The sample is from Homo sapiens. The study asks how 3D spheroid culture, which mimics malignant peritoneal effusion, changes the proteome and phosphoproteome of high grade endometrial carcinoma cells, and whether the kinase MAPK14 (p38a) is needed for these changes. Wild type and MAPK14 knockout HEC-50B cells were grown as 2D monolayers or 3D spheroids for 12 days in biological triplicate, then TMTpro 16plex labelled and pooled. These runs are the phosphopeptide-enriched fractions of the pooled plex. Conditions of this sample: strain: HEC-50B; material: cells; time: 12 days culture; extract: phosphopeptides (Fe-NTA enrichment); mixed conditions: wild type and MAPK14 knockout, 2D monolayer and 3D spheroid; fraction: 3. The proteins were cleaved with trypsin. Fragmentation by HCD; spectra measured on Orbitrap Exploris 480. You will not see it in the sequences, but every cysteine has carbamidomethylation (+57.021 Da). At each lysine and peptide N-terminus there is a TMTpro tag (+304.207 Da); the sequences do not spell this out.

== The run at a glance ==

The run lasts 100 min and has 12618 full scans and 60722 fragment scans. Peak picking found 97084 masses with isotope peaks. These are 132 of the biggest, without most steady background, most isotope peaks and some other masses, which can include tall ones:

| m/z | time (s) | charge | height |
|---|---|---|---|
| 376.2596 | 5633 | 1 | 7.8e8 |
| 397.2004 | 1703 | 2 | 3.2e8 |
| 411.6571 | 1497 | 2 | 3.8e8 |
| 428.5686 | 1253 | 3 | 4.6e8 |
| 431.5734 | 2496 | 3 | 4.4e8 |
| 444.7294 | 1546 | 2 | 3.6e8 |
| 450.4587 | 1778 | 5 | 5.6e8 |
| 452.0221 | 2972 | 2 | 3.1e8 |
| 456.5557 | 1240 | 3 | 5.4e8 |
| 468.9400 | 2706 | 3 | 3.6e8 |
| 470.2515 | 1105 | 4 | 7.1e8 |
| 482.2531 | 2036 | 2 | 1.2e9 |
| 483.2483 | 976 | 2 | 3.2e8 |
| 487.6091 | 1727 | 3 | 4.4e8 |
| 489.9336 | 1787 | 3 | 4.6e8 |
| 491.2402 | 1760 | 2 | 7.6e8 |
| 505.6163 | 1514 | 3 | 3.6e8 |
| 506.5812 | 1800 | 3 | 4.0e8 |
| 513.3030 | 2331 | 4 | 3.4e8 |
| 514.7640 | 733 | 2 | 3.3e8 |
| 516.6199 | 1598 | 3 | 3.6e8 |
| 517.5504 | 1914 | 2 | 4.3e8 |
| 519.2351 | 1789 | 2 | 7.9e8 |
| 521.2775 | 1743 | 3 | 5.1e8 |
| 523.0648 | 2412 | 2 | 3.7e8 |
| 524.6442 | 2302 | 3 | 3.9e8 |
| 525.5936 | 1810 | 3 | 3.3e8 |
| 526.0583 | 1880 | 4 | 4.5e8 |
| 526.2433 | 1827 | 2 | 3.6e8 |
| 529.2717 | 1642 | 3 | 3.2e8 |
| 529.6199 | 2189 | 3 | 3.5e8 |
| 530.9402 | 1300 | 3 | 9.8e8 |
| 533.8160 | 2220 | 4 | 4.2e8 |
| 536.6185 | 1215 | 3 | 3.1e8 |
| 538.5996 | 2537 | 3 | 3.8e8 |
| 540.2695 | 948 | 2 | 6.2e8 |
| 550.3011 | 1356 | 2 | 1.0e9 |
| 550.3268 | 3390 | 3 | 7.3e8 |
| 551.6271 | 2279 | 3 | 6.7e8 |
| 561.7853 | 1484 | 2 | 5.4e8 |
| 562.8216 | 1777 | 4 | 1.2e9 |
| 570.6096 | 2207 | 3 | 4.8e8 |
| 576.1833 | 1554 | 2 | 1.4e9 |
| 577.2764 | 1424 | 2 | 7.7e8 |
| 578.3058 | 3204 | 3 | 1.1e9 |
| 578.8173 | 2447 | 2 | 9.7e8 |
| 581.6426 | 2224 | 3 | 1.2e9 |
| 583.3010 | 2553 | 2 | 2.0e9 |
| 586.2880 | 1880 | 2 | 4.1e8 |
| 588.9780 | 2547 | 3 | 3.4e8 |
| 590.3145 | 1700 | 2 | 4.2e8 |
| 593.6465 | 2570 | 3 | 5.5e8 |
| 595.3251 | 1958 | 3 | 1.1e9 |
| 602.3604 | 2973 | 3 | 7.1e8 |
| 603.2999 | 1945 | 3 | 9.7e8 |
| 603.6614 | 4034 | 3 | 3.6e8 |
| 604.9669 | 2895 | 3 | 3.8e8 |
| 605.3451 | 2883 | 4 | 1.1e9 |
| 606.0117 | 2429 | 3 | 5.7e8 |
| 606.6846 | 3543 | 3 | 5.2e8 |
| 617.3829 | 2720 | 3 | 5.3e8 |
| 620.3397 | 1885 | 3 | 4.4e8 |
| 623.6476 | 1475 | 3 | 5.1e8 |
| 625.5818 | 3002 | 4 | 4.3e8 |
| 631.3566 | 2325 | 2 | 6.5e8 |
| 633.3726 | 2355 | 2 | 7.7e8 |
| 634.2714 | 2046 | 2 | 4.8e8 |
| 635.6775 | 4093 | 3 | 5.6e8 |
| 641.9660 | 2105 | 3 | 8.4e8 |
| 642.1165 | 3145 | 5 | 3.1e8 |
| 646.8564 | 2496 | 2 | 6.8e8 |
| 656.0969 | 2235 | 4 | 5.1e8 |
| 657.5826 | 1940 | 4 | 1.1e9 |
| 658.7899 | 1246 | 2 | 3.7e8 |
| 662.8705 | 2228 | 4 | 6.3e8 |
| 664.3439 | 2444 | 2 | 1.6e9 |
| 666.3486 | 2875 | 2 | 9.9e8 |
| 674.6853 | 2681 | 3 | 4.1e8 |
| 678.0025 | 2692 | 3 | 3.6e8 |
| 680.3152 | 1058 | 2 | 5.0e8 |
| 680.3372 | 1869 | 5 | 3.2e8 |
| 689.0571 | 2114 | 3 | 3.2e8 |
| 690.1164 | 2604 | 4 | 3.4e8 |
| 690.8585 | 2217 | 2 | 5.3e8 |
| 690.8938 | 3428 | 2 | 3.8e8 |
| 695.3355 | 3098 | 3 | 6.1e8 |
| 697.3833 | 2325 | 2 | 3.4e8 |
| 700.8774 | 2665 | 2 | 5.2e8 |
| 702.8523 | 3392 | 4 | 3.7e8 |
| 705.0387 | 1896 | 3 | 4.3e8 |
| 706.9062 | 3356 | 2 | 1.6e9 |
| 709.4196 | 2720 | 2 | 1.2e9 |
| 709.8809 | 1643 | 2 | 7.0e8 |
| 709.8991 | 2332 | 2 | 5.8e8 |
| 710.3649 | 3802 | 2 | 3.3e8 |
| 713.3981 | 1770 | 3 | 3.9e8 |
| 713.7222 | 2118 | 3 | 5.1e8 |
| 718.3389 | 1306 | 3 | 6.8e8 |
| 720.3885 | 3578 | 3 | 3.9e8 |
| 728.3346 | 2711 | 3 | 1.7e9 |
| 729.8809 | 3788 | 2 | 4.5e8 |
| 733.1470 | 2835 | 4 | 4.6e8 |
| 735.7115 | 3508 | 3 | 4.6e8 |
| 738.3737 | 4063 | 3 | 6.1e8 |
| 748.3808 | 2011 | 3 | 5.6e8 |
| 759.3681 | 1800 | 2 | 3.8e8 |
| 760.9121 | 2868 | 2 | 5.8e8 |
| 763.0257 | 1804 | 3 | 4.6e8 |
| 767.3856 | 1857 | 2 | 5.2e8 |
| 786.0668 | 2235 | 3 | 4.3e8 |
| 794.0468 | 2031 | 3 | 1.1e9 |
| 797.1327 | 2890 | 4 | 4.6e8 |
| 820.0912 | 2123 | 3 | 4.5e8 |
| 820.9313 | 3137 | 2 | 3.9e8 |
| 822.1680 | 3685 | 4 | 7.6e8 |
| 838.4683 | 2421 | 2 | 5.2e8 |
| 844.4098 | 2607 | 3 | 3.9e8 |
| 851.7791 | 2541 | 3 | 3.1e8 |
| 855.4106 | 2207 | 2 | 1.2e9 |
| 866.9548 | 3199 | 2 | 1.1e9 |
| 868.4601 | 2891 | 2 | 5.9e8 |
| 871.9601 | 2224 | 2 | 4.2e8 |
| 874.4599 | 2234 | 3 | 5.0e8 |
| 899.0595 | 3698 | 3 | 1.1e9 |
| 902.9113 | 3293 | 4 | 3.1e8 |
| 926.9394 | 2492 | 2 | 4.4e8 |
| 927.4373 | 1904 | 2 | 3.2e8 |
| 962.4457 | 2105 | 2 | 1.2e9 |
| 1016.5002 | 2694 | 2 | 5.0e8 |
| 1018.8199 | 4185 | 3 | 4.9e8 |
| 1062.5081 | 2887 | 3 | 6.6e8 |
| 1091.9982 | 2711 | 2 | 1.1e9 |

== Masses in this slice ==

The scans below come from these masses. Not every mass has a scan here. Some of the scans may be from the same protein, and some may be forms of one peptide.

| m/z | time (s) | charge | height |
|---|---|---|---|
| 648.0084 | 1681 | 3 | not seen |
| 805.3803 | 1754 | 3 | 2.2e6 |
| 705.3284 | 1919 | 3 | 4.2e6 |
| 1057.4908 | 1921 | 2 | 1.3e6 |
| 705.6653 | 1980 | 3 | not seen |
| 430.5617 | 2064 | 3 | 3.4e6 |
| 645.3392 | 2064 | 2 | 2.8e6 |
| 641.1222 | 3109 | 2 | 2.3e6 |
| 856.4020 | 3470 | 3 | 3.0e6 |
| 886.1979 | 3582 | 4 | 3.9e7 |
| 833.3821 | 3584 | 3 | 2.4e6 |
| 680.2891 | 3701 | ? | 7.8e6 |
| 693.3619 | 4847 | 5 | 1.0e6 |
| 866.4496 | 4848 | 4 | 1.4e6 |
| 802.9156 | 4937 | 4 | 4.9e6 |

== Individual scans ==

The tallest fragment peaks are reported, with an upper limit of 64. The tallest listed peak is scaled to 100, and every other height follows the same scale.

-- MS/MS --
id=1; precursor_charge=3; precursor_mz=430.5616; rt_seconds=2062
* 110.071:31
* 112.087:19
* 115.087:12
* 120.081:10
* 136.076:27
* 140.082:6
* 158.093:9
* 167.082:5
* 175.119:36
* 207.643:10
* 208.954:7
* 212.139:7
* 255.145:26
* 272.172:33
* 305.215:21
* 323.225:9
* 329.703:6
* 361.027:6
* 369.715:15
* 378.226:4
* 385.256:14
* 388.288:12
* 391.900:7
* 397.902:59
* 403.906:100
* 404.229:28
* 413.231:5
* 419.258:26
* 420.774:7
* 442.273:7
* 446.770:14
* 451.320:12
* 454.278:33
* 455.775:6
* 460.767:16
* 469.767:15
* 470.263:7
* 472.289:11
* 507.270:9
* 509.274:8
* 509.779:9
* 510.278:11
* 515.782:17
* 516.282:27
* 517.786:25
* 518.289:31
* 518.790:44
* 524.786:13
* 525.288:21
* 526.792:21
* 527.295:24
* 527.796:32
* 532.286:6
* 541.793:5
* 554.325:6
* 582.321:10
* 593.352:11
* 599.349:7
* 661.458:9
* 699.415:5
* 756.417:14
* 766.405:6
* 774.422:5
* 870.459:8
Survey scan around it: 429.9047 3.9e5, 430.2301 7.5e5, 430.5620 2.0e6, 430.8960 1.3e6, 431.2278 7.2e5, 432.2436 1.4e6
Plausible peptides:
* NYRS[+79.9663]LPR - 0.99
Marked peaks:
ion	m/z
y1	175.119
y2	272.172
y3	385.256
b1	419.258
b2	582.321
b3^2+	369.715
y1-NH3	158.093
y2-NH3	255.145
y4-H3PO4	454.278
b4-H3PO4^2+	404.229
b5-H3PO4^2+	460.767
a2	554.325
parent-H3PO4^3+	397.902
imm(R-NH3)	112.087
imm(Y)	136.076
whole tag	305.215

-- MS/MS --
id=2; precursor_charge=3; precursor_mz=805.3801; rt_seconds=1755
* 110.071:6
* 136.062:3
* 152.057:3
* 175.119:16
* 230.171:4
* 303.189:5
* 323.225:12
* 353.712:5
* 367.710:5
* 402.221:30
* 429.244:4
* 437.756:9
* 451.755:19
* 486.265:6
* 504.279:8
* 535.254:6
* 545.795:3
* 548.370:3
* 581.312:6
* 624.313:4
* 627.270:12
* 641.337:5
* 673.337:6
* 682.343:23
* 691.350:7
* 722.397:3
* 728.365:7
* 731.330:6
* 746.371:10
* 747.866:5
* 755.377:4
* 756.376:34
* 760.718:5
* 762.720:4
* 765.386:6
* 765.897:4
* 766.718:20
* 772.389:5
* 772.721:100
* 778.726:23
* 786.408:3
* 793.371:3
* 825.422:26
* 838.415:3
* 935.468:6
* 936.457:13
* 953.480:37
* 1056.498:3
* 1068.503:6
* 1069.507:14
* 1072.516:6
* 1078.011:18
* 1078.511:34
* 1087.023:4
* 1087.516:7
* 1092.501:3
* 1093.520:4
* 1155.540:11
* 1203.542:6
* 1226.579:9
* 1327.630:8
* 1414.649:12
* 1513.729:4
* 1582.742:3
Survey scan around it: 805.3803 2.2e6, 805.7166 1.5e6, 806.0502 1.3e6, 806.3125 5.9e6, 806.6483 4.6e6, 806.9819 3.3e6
Plausible peptides:
* SGRES[+79.9663]VSTASDQPSHSLER - 0.98
Marked peaks:
ion	m/z
y1	175.119
y4	504.279
y5	641.337
y6	728.365
y7	825.422
y8	953.480
y9	1068.503
y10	1155.540
y11	1226.579
y12	1327.630
y13	1414.649
y14	1513.729
b3^2+	303.189
b4^2+	367.710
b7	1087.516
b11^2+	731.330
y4-H2O	486.265
y5-NH3	624.313
y8-H2O	935.468
y8-NH3	936.457
y15-H3PO4	1582.742
b5-H3PO4^2+	402.221
b6-H3PO4^2+	451.755
b7-H2O	1069.507
b7-H2O^2+	535.254
b8-H3PO4^2+	545.795
b9-H3PO4^2+	581.312
b11-H3PO4^2+	682.343
b12-H3PO4^2+	746.371
b14-H3PO4^2+	838.415
parent-H3PO4^3+	772.721
imm(H)	110.071

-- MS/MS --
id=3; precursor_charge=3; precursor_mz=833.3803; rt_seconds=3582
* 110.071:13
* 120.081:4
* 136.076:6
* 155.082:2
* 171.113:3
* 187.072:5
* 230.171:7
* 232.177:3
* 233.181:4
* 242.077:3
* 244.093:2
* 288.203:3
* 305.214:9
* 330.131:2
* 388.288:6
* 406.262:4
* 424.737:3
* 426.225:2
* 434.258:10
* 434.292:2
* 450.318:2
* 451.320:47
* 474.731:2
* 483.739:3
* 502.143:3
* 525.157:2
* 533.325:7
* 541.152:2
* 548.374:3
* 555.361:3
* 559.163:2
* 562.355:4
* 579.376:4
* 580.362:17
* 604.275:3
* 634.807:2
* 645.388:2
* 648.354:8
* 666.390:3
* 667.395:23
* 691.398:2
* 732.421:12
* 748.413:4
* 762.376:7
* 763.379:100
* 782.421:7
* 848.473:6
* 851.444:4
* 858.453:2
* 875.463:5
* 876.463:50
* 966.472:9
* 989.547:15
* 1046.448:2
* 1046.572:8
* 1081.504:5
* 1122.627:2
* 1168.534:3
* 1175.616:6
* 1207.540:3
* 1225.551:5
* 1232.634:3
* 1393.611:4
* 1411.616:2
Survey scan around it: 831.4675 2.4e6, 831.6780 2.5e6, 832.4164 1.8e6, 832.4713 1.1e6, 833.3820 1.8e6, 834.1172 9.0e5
Plausible peptides:
* EVDDILGEGSDDS[+79.9663]DSEK - 0.99
Marked peaks:
ion	m/z
y1	451.320
y2	580.362
y3	667.395
y4	782.421
b1	434.258
b2	533.325
b3	648.354
b4	763.379
b5	876.463
b6	989.547
b7	1046.572
b8	1175.616
b9	1232.634
y1-NH3	434.292
y2-H2O	562.355
y5-H3PO4	851.444
y5-H3PO4^2+	426.225
y6-H3PO4	966.472
y6-H3PO4^2+	483.739
y7-H3PO4	1081.504
y8-H3PO4	1168.534
y9-H3PO4	1225.551
y11-H3PO4	1411.616
b5-H2O	858.453
a1	406.262
a5	848.473
internal LG	171.113
internal GE	187.072
internal GEG	244.093
internal VDD	330.131
whole tag	305.214

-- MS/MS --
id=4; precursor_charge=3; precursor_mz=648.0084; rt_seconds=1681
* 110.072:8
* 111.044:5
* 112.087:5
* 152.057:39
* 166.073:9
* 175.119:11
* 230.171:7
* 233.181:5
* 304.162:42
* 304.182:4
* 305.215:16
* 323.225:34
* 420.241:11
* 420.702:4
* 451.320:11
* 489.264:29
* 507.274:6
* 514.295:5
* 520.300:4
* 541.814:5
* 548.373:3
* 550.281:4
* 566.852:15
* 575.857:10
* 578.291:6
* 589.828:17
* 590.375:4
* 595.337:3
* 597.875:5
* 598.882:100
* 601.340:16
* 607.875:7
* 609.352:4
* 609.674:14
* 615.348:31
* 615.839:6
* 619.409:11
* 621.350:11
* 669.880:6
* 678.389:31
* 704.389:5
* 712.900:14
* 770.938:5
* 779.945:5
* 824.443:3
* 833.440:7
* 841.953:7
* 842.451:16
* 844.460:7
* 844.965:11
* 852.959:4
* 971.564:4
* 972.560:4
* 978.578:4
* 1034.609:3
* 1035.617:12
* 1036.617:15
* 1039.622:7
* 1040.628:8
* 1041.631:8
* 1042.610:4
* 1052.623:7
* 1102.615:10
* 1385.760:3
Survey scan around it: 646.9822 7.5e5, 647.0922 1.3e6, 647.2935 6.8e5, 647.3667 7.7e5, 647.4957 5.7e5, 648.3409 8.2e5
Plausible peptides:
* DS[+79.9663]PRPGKPDER - 0.98
Marked peaks:
ion	m/z
y1	175.119
y2	304.162
y7	1102.615
y9^2+	678.389
b1	420.241
b4^2+	420.702
y8-NH3^2+	621.350
y9-NH3^2+	669.880
y10-H3PO4^2+	712.900
b2-H3PO4	489.264
b9-H3PO4^2+	770.938
parent-H3PO4^3+	615.348
imm(R-NH3)	112.087
whole tag	305.215

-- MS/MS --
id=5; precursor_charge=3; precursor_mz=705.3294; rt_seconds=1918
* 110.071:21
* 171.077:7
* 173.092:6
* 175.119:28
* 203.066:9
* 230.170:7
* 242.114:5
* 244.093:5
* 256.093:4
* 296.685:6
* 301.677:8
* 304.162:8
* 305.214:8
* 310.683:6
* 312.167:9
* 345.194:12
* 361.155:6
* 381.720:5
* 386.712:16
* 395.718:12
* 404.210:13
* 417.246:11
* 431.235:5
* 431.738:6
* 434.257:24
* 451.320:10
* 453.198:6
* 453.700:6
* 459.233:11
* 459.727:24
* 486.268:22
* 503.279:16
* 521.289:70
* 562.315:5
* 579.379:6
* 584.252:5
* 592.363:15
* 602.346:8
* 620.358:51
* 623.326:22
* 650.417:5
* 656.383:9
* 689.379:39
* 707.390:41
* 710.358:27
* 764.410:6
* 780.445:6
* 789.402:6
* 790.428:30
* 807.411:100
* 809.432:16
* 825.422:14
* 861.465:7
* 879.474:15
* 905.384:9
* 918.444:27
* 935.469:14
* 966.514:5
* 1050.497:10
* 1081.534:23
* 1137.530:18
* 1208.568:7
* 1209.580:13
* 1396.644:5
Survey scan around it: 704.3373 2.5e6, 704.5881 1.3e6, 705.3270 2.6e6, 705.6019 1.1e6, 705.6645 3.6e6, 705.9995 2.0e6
Plausible peptides:
* ESVSTASDQPSHS[+79.9663]LER - 0.99
Marked peaks:
ion	m/z
y1	175.119
y2	304.162
y3	417.246
y5^2+	361.155
y7	905.384
y7^2+	453.198
b1	434.257
b2	521.289
b3	620.358
b4	707.390
b6	879.474
b7	966.514
b8	1081.534
y4-H3PO4	486.268
y5-H3PO4	623.326
y5-H3PO4^2+	312.167
y6-H3PO4	710.358
y7-H3PO4	807.411
y7-H3PO4^2+	404.210
y8-H3PO4	935.469
y9-H3PO4	1050.497
y10-H3PO4	1137.530
y11-H3PO4	1208.568
y13-H3PO4	1396.644
b2-H2O	503.279
b3-H2O	602.346
b4-H2O	689.379
b5-H2O	790.428
b6-H2O	861.465
a3	592.363
internal TA	173.092
internal SD	203.066
internal DQ	244.093
imm(H)	110.071
whole tag	305.214
y7^2+ isotope	453.700

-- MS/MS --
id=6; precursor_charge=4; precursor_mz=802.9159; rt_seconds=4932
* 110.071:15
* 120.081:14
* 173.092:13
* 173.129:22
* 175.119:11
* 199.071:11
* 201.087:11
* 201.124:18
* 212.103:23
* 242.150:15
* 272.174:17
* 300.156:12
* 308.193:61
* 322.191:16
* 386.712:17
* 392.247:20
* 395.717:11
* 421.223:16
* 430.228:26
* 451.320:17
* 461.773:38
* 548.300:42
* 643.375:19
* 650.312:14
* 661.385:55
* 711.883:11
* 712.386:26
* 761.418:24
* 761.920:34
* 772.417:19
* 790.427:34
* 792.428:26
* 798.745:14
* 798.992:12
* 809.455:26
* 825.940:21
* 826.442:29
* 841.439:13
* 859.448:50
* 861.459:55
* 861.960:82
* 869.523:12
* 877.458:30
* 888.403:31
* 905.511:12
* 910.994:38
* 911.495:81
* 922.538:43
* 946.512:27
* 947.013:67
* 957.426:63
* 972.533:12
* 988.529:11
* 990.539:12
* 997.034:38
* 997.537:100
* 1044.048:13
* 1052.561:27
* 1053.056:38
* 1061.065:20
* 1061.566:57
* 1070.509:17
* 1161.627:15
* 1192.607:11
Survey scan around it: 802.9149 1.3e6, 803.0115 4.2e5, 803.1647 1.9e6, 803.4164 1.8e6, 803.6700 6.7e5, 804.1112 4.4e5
Plausible peptides:
* SS[+79.9663]SLESLQTAVAEVTLNGDIPFHRPR - 0.50
* SSS[+79.9663]LESLQTAVAEVTLNGDIPFHRPR - 0.45
The fragments leave the site open.
Marked peaks (best match):
ion	m/z
y1	175.119
y2	272.174
y6	809.455
y7	922.538
y7^2+	461.773
y12^2+	711.883
y13^2+	761.418
y14^2+	825.940
y15^2+	861.459
y16^2+	910.994
y17^2+	946.512
y18^2+	997.034
y19^2+	1061.065
b1	392.247
b5	888.403
y6-NH3	792.428
y7-NH3	905.511
y18-NH3^2+	988.529
y19-NH3^2+	1052.561
b3-H3PO4	548.300
b4-H3PO4	661.385
b5-H3PO4	790.427
b6-H3PO4	877.458
b6-H2O	957.426
b7-H3PO4	990.539
b7-H2O	1070.509
internal TA	173.092
internal SL-CO	173.129
internal AE	201.087
internal SL	201.124
internal LQ	242.150
internal VAE	300.156
internal SLQT	430.228
imm(H)	110.071
imm(F)	120.081
y13^2+ isotope	761.920
y14^2+ isotope	826.442
y15^2+ isotope	861.960
y16^2+ isotope	911.495
y19-NH3^2+ isotope	1053.056

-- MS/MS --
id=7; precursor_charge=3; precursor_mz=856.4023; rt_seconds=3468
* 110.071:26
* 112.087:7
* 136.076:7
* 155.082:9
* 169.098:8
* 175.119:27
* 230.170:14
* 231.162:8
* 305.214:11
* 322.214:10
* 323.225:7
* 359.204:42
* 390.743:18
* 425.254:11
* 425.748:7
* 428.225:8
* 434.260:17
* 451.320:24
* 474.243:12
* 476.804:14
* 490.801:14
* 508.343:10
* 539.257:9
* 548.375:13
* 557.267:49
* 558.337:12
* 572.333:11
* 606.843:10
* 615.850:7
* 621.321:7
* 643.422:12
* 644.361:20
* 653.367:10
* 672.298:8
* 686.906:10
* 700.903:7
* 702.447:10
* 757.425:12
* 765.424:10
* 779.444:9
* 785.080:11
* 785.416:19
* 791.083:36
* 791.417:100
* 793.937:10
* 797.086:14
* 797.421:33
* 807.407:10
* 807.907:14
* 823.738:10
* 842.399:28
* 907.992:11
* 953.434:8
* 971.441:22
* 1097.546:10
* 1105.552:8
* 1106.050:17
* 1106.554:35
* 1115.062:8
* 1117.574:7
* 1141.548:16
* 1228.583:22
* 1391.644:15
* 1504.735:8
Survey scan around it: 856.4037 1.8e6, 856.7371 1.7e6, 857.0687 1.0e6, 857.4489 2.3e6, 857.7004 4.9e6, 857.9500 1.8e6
Plausible peptides:
* RIS[+79.9663]HSLYSGIEGLDES[+79.9663]PSR - 0.98
Marked peaks:
ion	m/z
y1	175.119
y3	359.204
b1^2+	231.162
b7^2+	621.321
y4-H3PO4	428.225
y5-H3PO4	557.267
y6-H3PO4	672.298
y8-H3PO4	842.399
y9-H3PO4	971.441
y11-H3PO4	1141.548
y12-H3PO4	1228.583
y13-H3PO4	1391.644
y14-H3PO4	1504.735
b3-H3PO4	643.422
b3-H3PO4^2+	322.214
b4-H3PO4^2+	390.743
b5-H3PO4^2+	434.260
b5-H2O^2+	474.243
b6-H3PO4^2+	490.801
b7-H3PO4^2+	572.333
b8-H3PO4^2+	615.850
b9-H3PO4^2+	644.361
b10-H3PO4^2+	700.903
b11-H3PO4^2+	765.424
b12-H3PO4^2+	793.937
b14-H3PO4^2+	907.992
parent-H3PO4^3+	823.738
imm(H)	110.071
imm(R-NH3)	112.087
imm(Y)	136.076
whole tag	305.214

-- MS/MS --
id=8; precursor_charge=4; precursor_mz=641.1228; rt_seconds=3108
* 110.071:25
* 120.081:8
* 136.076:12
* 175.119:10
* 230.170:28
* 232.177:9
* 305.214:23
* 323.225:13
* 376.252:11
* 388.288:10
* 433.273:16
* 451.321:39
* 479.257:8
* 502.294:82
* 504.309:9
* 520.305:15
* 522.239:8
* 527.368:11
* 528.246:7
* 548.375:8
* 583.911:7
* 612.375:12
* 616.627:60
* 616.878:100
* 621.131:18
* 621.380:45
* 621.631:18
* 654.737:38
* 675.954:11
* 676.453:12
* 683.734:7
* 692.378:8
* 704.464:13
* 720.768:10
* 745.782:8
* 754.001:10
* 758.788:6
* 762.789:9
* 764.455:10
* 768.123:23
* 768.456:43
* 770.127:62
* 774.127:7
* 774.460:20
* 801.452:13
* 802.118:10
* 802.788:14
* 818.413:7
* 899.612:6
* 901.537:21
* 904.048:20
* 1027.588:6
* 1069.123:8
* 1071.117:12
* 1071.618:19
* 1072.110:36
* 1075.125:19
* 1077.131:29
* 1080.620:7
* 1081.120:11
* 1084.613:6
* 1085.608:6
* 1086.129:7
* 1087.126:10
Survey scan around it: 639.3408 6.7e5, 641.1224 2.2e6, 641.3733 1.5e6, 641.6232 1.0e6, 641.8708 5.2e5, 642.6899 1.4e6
Plausible peptides:
* AGSPS[+79.9663]RDVGPSLGLKK - 0.55
* AGS[+79.9663]PSRDVGPSLGLKK - 0.45
The fragments leave the site open.
Marked peaks (best match):
ion	m/z
y1	451.321
y4^2+	527.368
y5^2+	583.911
y7^2+	675.954
y8^2+	704.464
y9^2+	754.001
b1	376.252
b2	433.273
b3	520.305
b7^2+	528.246
y15-H2O^2+	1084.613
b3-H2O	502.294
b7-H3PO4^2+	479.257
parent-H3PO4^4+	616.627
whole tag	305.214
parent-H3PO4^4+ isotope	616.878
y7^2+ isotope	676.453

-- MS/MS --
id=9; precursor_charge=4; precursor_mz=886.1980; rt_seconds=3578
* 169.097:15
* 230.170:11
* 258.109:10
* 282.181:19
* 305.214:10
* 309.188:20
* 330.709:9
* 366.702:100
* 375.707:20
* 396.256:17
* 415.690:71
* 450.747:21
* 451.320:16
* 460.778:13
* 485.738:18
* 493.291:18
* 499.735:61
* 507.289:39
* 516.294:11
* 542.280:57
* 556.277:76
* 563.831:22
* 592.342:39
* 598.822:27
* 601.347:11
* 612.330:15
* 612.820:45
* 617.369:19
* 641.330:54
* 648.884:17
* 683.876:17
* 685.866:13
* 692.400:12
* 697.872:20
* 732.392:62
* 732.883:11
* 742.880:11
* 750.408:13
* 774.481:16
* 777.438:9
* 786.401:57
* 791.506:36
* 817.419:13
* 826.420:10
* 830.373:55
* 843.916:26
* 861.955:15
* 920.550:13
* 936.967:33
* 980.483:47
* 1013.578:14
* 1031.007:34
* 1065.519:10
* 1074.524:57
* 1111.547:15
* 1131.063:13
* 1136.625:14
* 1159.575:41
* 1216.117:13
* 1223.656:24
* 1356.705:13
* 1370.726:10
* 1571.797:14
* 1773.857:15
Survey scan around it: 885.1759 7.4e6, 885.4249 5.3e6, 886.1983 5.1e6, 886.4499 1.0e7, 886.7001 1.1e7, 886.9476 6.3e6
Plausible peptides:
* RS[+79.9663]SDPALIGLSTSVSDSNFSSEEPSRK - 0.70
* RSS[+79.9663]DPALIGLSTSVSDSNFSSEEPSRK - 0.30
The fragments leave the site open.
Marked peaks (best match):
ion	m/z
y1	451.320
y4	791.506
y4^2+	396.256
y5	920.550
y5^2+	460.778
y7	1136.625
y8	1223.656
y8^2+	612.330
y9	1370.726
y9^2+	685.866
y10^2+	742.880
y11	1571.797
y11^2+	786.401
y12^2+	843.916
y13	1773.857
y14^2+	936.967
y15^2+	980.483
y16^2+	1031.007
y17^2+	1074.524
y18^2+	1131.063
y19^2+	1159.575
y20^2+	1216.117
y23^2+	1356.705
b4	830.373
b4^2+	415.690
b6^2+	499.735
b7	1111.547
b7^2+	556.277
b8^2+	612.820
b9^2+	641.330
b10^2+	697.872
y4-NH3	774.481
y6-H2O^2+	516.294
y17-H2O^2+	1065.519
b3-H3PO4	617.369
b3-H3PO4^2+	309.188
b4-H3PO4	732.392
b4-H3PO4^2+	366.702
b6-H3PO4^2+	450.747
b7-H3PO4	1013.578
b7-H3PO4^2+	507.289
b8-H3PO4^2+	563.831
b9-H3PO4^2+	592.342
b10-H3PO4^2+	648.884
b11-H3PO4^2+	692.400
b13-H2O^2+	826.420
internal PA	169.097
internal PAL	282.181
whole tag	305.214

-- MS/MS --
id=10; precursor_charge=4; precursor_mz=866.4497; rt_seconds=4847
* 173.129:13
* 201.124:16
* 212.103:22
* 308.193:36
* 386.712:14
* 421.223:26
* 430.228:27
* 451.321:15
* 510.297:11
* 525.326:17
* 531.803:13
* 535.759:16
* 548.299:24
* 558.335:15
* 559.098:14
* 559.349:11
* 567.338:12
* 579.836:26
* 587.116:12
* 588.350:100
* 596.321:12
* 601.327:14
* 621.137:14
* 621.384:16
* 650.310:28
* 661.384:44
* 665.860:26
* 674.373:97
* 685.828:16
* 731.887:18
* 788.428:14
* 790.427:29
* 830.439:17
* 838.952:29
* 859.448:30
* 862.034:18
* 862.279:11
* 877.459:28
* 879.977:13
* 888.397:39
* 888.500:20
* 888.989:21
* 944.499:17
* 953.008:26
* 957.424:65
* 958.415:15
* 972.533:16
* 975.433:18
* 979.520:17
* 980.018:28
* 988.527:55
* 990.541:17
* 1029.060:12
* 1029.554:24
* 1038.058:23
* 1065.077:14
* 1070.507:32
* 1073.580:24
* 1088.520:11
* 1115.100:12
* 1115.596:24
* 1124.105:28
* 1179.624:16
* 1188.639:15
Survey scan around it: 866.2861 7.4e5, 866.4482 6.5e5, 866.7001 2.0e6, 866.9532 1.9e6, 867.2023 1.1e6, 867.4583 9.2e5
Plausible peptides:
* SS[+79.9663]SLESLQTAVAEVTLN[+0.9840]GDIPFHRPRPR - 0.90
Marked peaks:
ion	m/z
y4	525.326
y8^2+	531.803
y9^2+	588.350
y11^2+	674.373
y12^2+	731.887
y13^2+	788.428
y14^2+	838.952
y16^2+	953.008
y17^2+	988.527
y18^2+	1038.058
y19^2+	1073.580
y20^2+	1124.105
b5	888.397
b6	975.433
b7	1088.520
y9-NH3^2+	579.836
y11-NH3^2+	665.860
y14-NH3^2+	830.439
y15-NH3^2+	879.977
y16-NH3^2+	944.499
y17-H2O^2+	979.520
y17-NH3^2+	980.018
y18-H2O^2+	1029.060
y18-NH3^2+	1029.554
y20-H2O^2+	1115.100
y20-NH3^2+	1115.596
y21-NH3^2+	1179.624
b3-H3PO4	548.299
b4-H3PO4	661.384
b5-H3PO4	790.427
b6-H3PO4	877.459
b6-H2O	957.424
b7-H3PO4	990.541
b7-H2O	1070.507
internal SL-CO	173.129
internal SL	201.124
internal SLQT	430.228

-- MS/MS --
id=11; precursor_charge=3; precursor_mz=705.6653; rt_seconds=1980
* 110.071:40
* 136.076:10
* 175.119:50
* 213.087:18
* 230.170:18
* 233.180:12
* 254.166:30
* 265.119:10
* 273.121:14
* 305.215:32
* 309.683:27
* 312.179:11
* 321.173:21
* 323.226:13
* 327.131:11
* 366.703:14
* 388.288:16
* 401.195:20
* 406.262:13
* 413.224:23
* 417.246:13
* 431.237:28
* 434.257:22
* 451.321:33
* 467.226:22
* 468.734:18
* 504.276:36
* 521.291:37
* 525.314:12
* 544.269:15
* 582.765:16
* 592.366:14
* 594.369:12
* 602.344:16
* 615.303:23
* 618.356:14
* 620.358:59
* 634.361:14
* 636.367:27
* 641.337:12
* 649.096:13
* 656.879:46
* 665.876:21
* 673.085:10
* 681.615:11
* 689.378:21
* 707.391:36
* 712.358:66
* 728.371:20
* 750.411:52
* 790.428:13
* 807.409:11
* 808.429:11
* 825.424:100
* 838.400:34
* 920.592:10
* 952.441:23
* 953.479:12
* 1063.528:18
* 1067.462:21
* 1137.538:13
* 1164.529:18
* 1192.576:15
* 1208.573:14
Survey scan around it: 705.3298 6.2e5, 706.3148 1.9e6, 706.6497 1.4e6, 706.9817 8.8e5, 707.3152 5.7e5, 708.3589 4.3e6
Plausible peptides:
* ESVSTAS[+79.9663]DQPSHSLER as its M+1 isotope - 0.98
Marked peaks:
ion	m/z
y1	175.119
y3	417.246
y4	504.276
y5	641.337
y5^2+	321.173
y6	728.371
y7	825.424
y8	953.479
b1	434.257
b2	521.291
b3	620.358
b4	707.391
b5	808.429
y7-H2O	807.409
y8-NH3^2+	468.734
y10-H3PO4	1137.538
y11-H3PO4	1208.573
b3-H2O	602.344
b4-H2O	689.378
b5-H2O	790.428
b8-H3PO4	1063.528
a1	406.262
a3	592.366
internal HSLE	467.226
imm(H)	110.071
whole tag	305.215

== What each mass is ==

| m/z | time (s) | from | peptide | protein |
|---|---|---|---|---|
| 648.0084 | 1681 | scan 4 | DS[+79.9663]PRPGKPDER | CTDP1 |
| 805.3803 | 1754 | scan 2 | SGRES[+79.9663]VSTASDQPSHSLER | PARD3 |
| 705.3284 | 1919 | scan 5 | ESVSTASDQPSHS[+79.9663]LER | PARD3 |
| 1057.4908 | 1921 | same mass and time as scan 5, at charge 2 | ESVSTASDQPSHS[+79.9663]LER | PARD3 |
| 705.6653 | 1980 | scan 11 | ESVSTAS[+79.9663]DQPSHSLER as its M+1 isotope | PARD3 |
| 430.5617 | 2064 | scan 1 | NYRS[+79.9663]LPR | PARD3 |
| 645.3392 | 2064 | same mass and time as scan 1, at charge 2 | NYRS[+79.9663]LPR | PARD3 |
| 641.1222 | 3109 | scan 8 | AGSPS[+79.9663]RDVGPSLGLKK (site uncertain) | PARD3 |
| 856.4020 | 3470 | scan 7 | RIS[+79.9663]HSLYSGIEGLDES[+79.9663]PSR | PARD3 |
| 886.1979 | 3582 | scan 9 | RS[+79.9663]SDPALIGLSTSVSDSNFSSEEPSRK (site uncertain) | PARD3 |
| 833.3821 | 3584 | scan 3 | EVDDILGEGSDDS[+79.9663]DSEK | CTDP1 |
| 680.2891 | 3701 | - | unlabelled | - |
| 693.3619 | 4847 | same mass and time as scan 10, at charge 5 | SS[+79.9663]SLESLQTAVAEVTLN[+0.9840]GDIPFHRPRPR | PARD3 |
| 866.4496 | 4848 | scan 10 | SS[+79.9663]SLESLQTAVAEVTLN[+0.9840]GDIPFHRPRPR | PARD3 |
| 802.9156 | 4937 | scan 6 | SS[+79.9663]SLESLQTAVAEVTLNGDIPFHRPR (site uncertain) | PARD3 |

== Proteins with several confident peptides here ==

- Scans 1, 2, 5, 6, 7, 8, 9, 10 and 11: 8 peptides of Partitioning defective 3 homolog (PARD3, Q8TEW0). These scans cover residues 142-168, 198-204, 713-731, 871-914 and 958-976 of its 1356 residues.
- Scans 3 and 4: 2 peptides of RNA polymerase II subunit A C-terminal domain phosphatase (CTDP1, Q9Y5B0). These scans cover residues 394-404 and 860-876 of its 961 residues.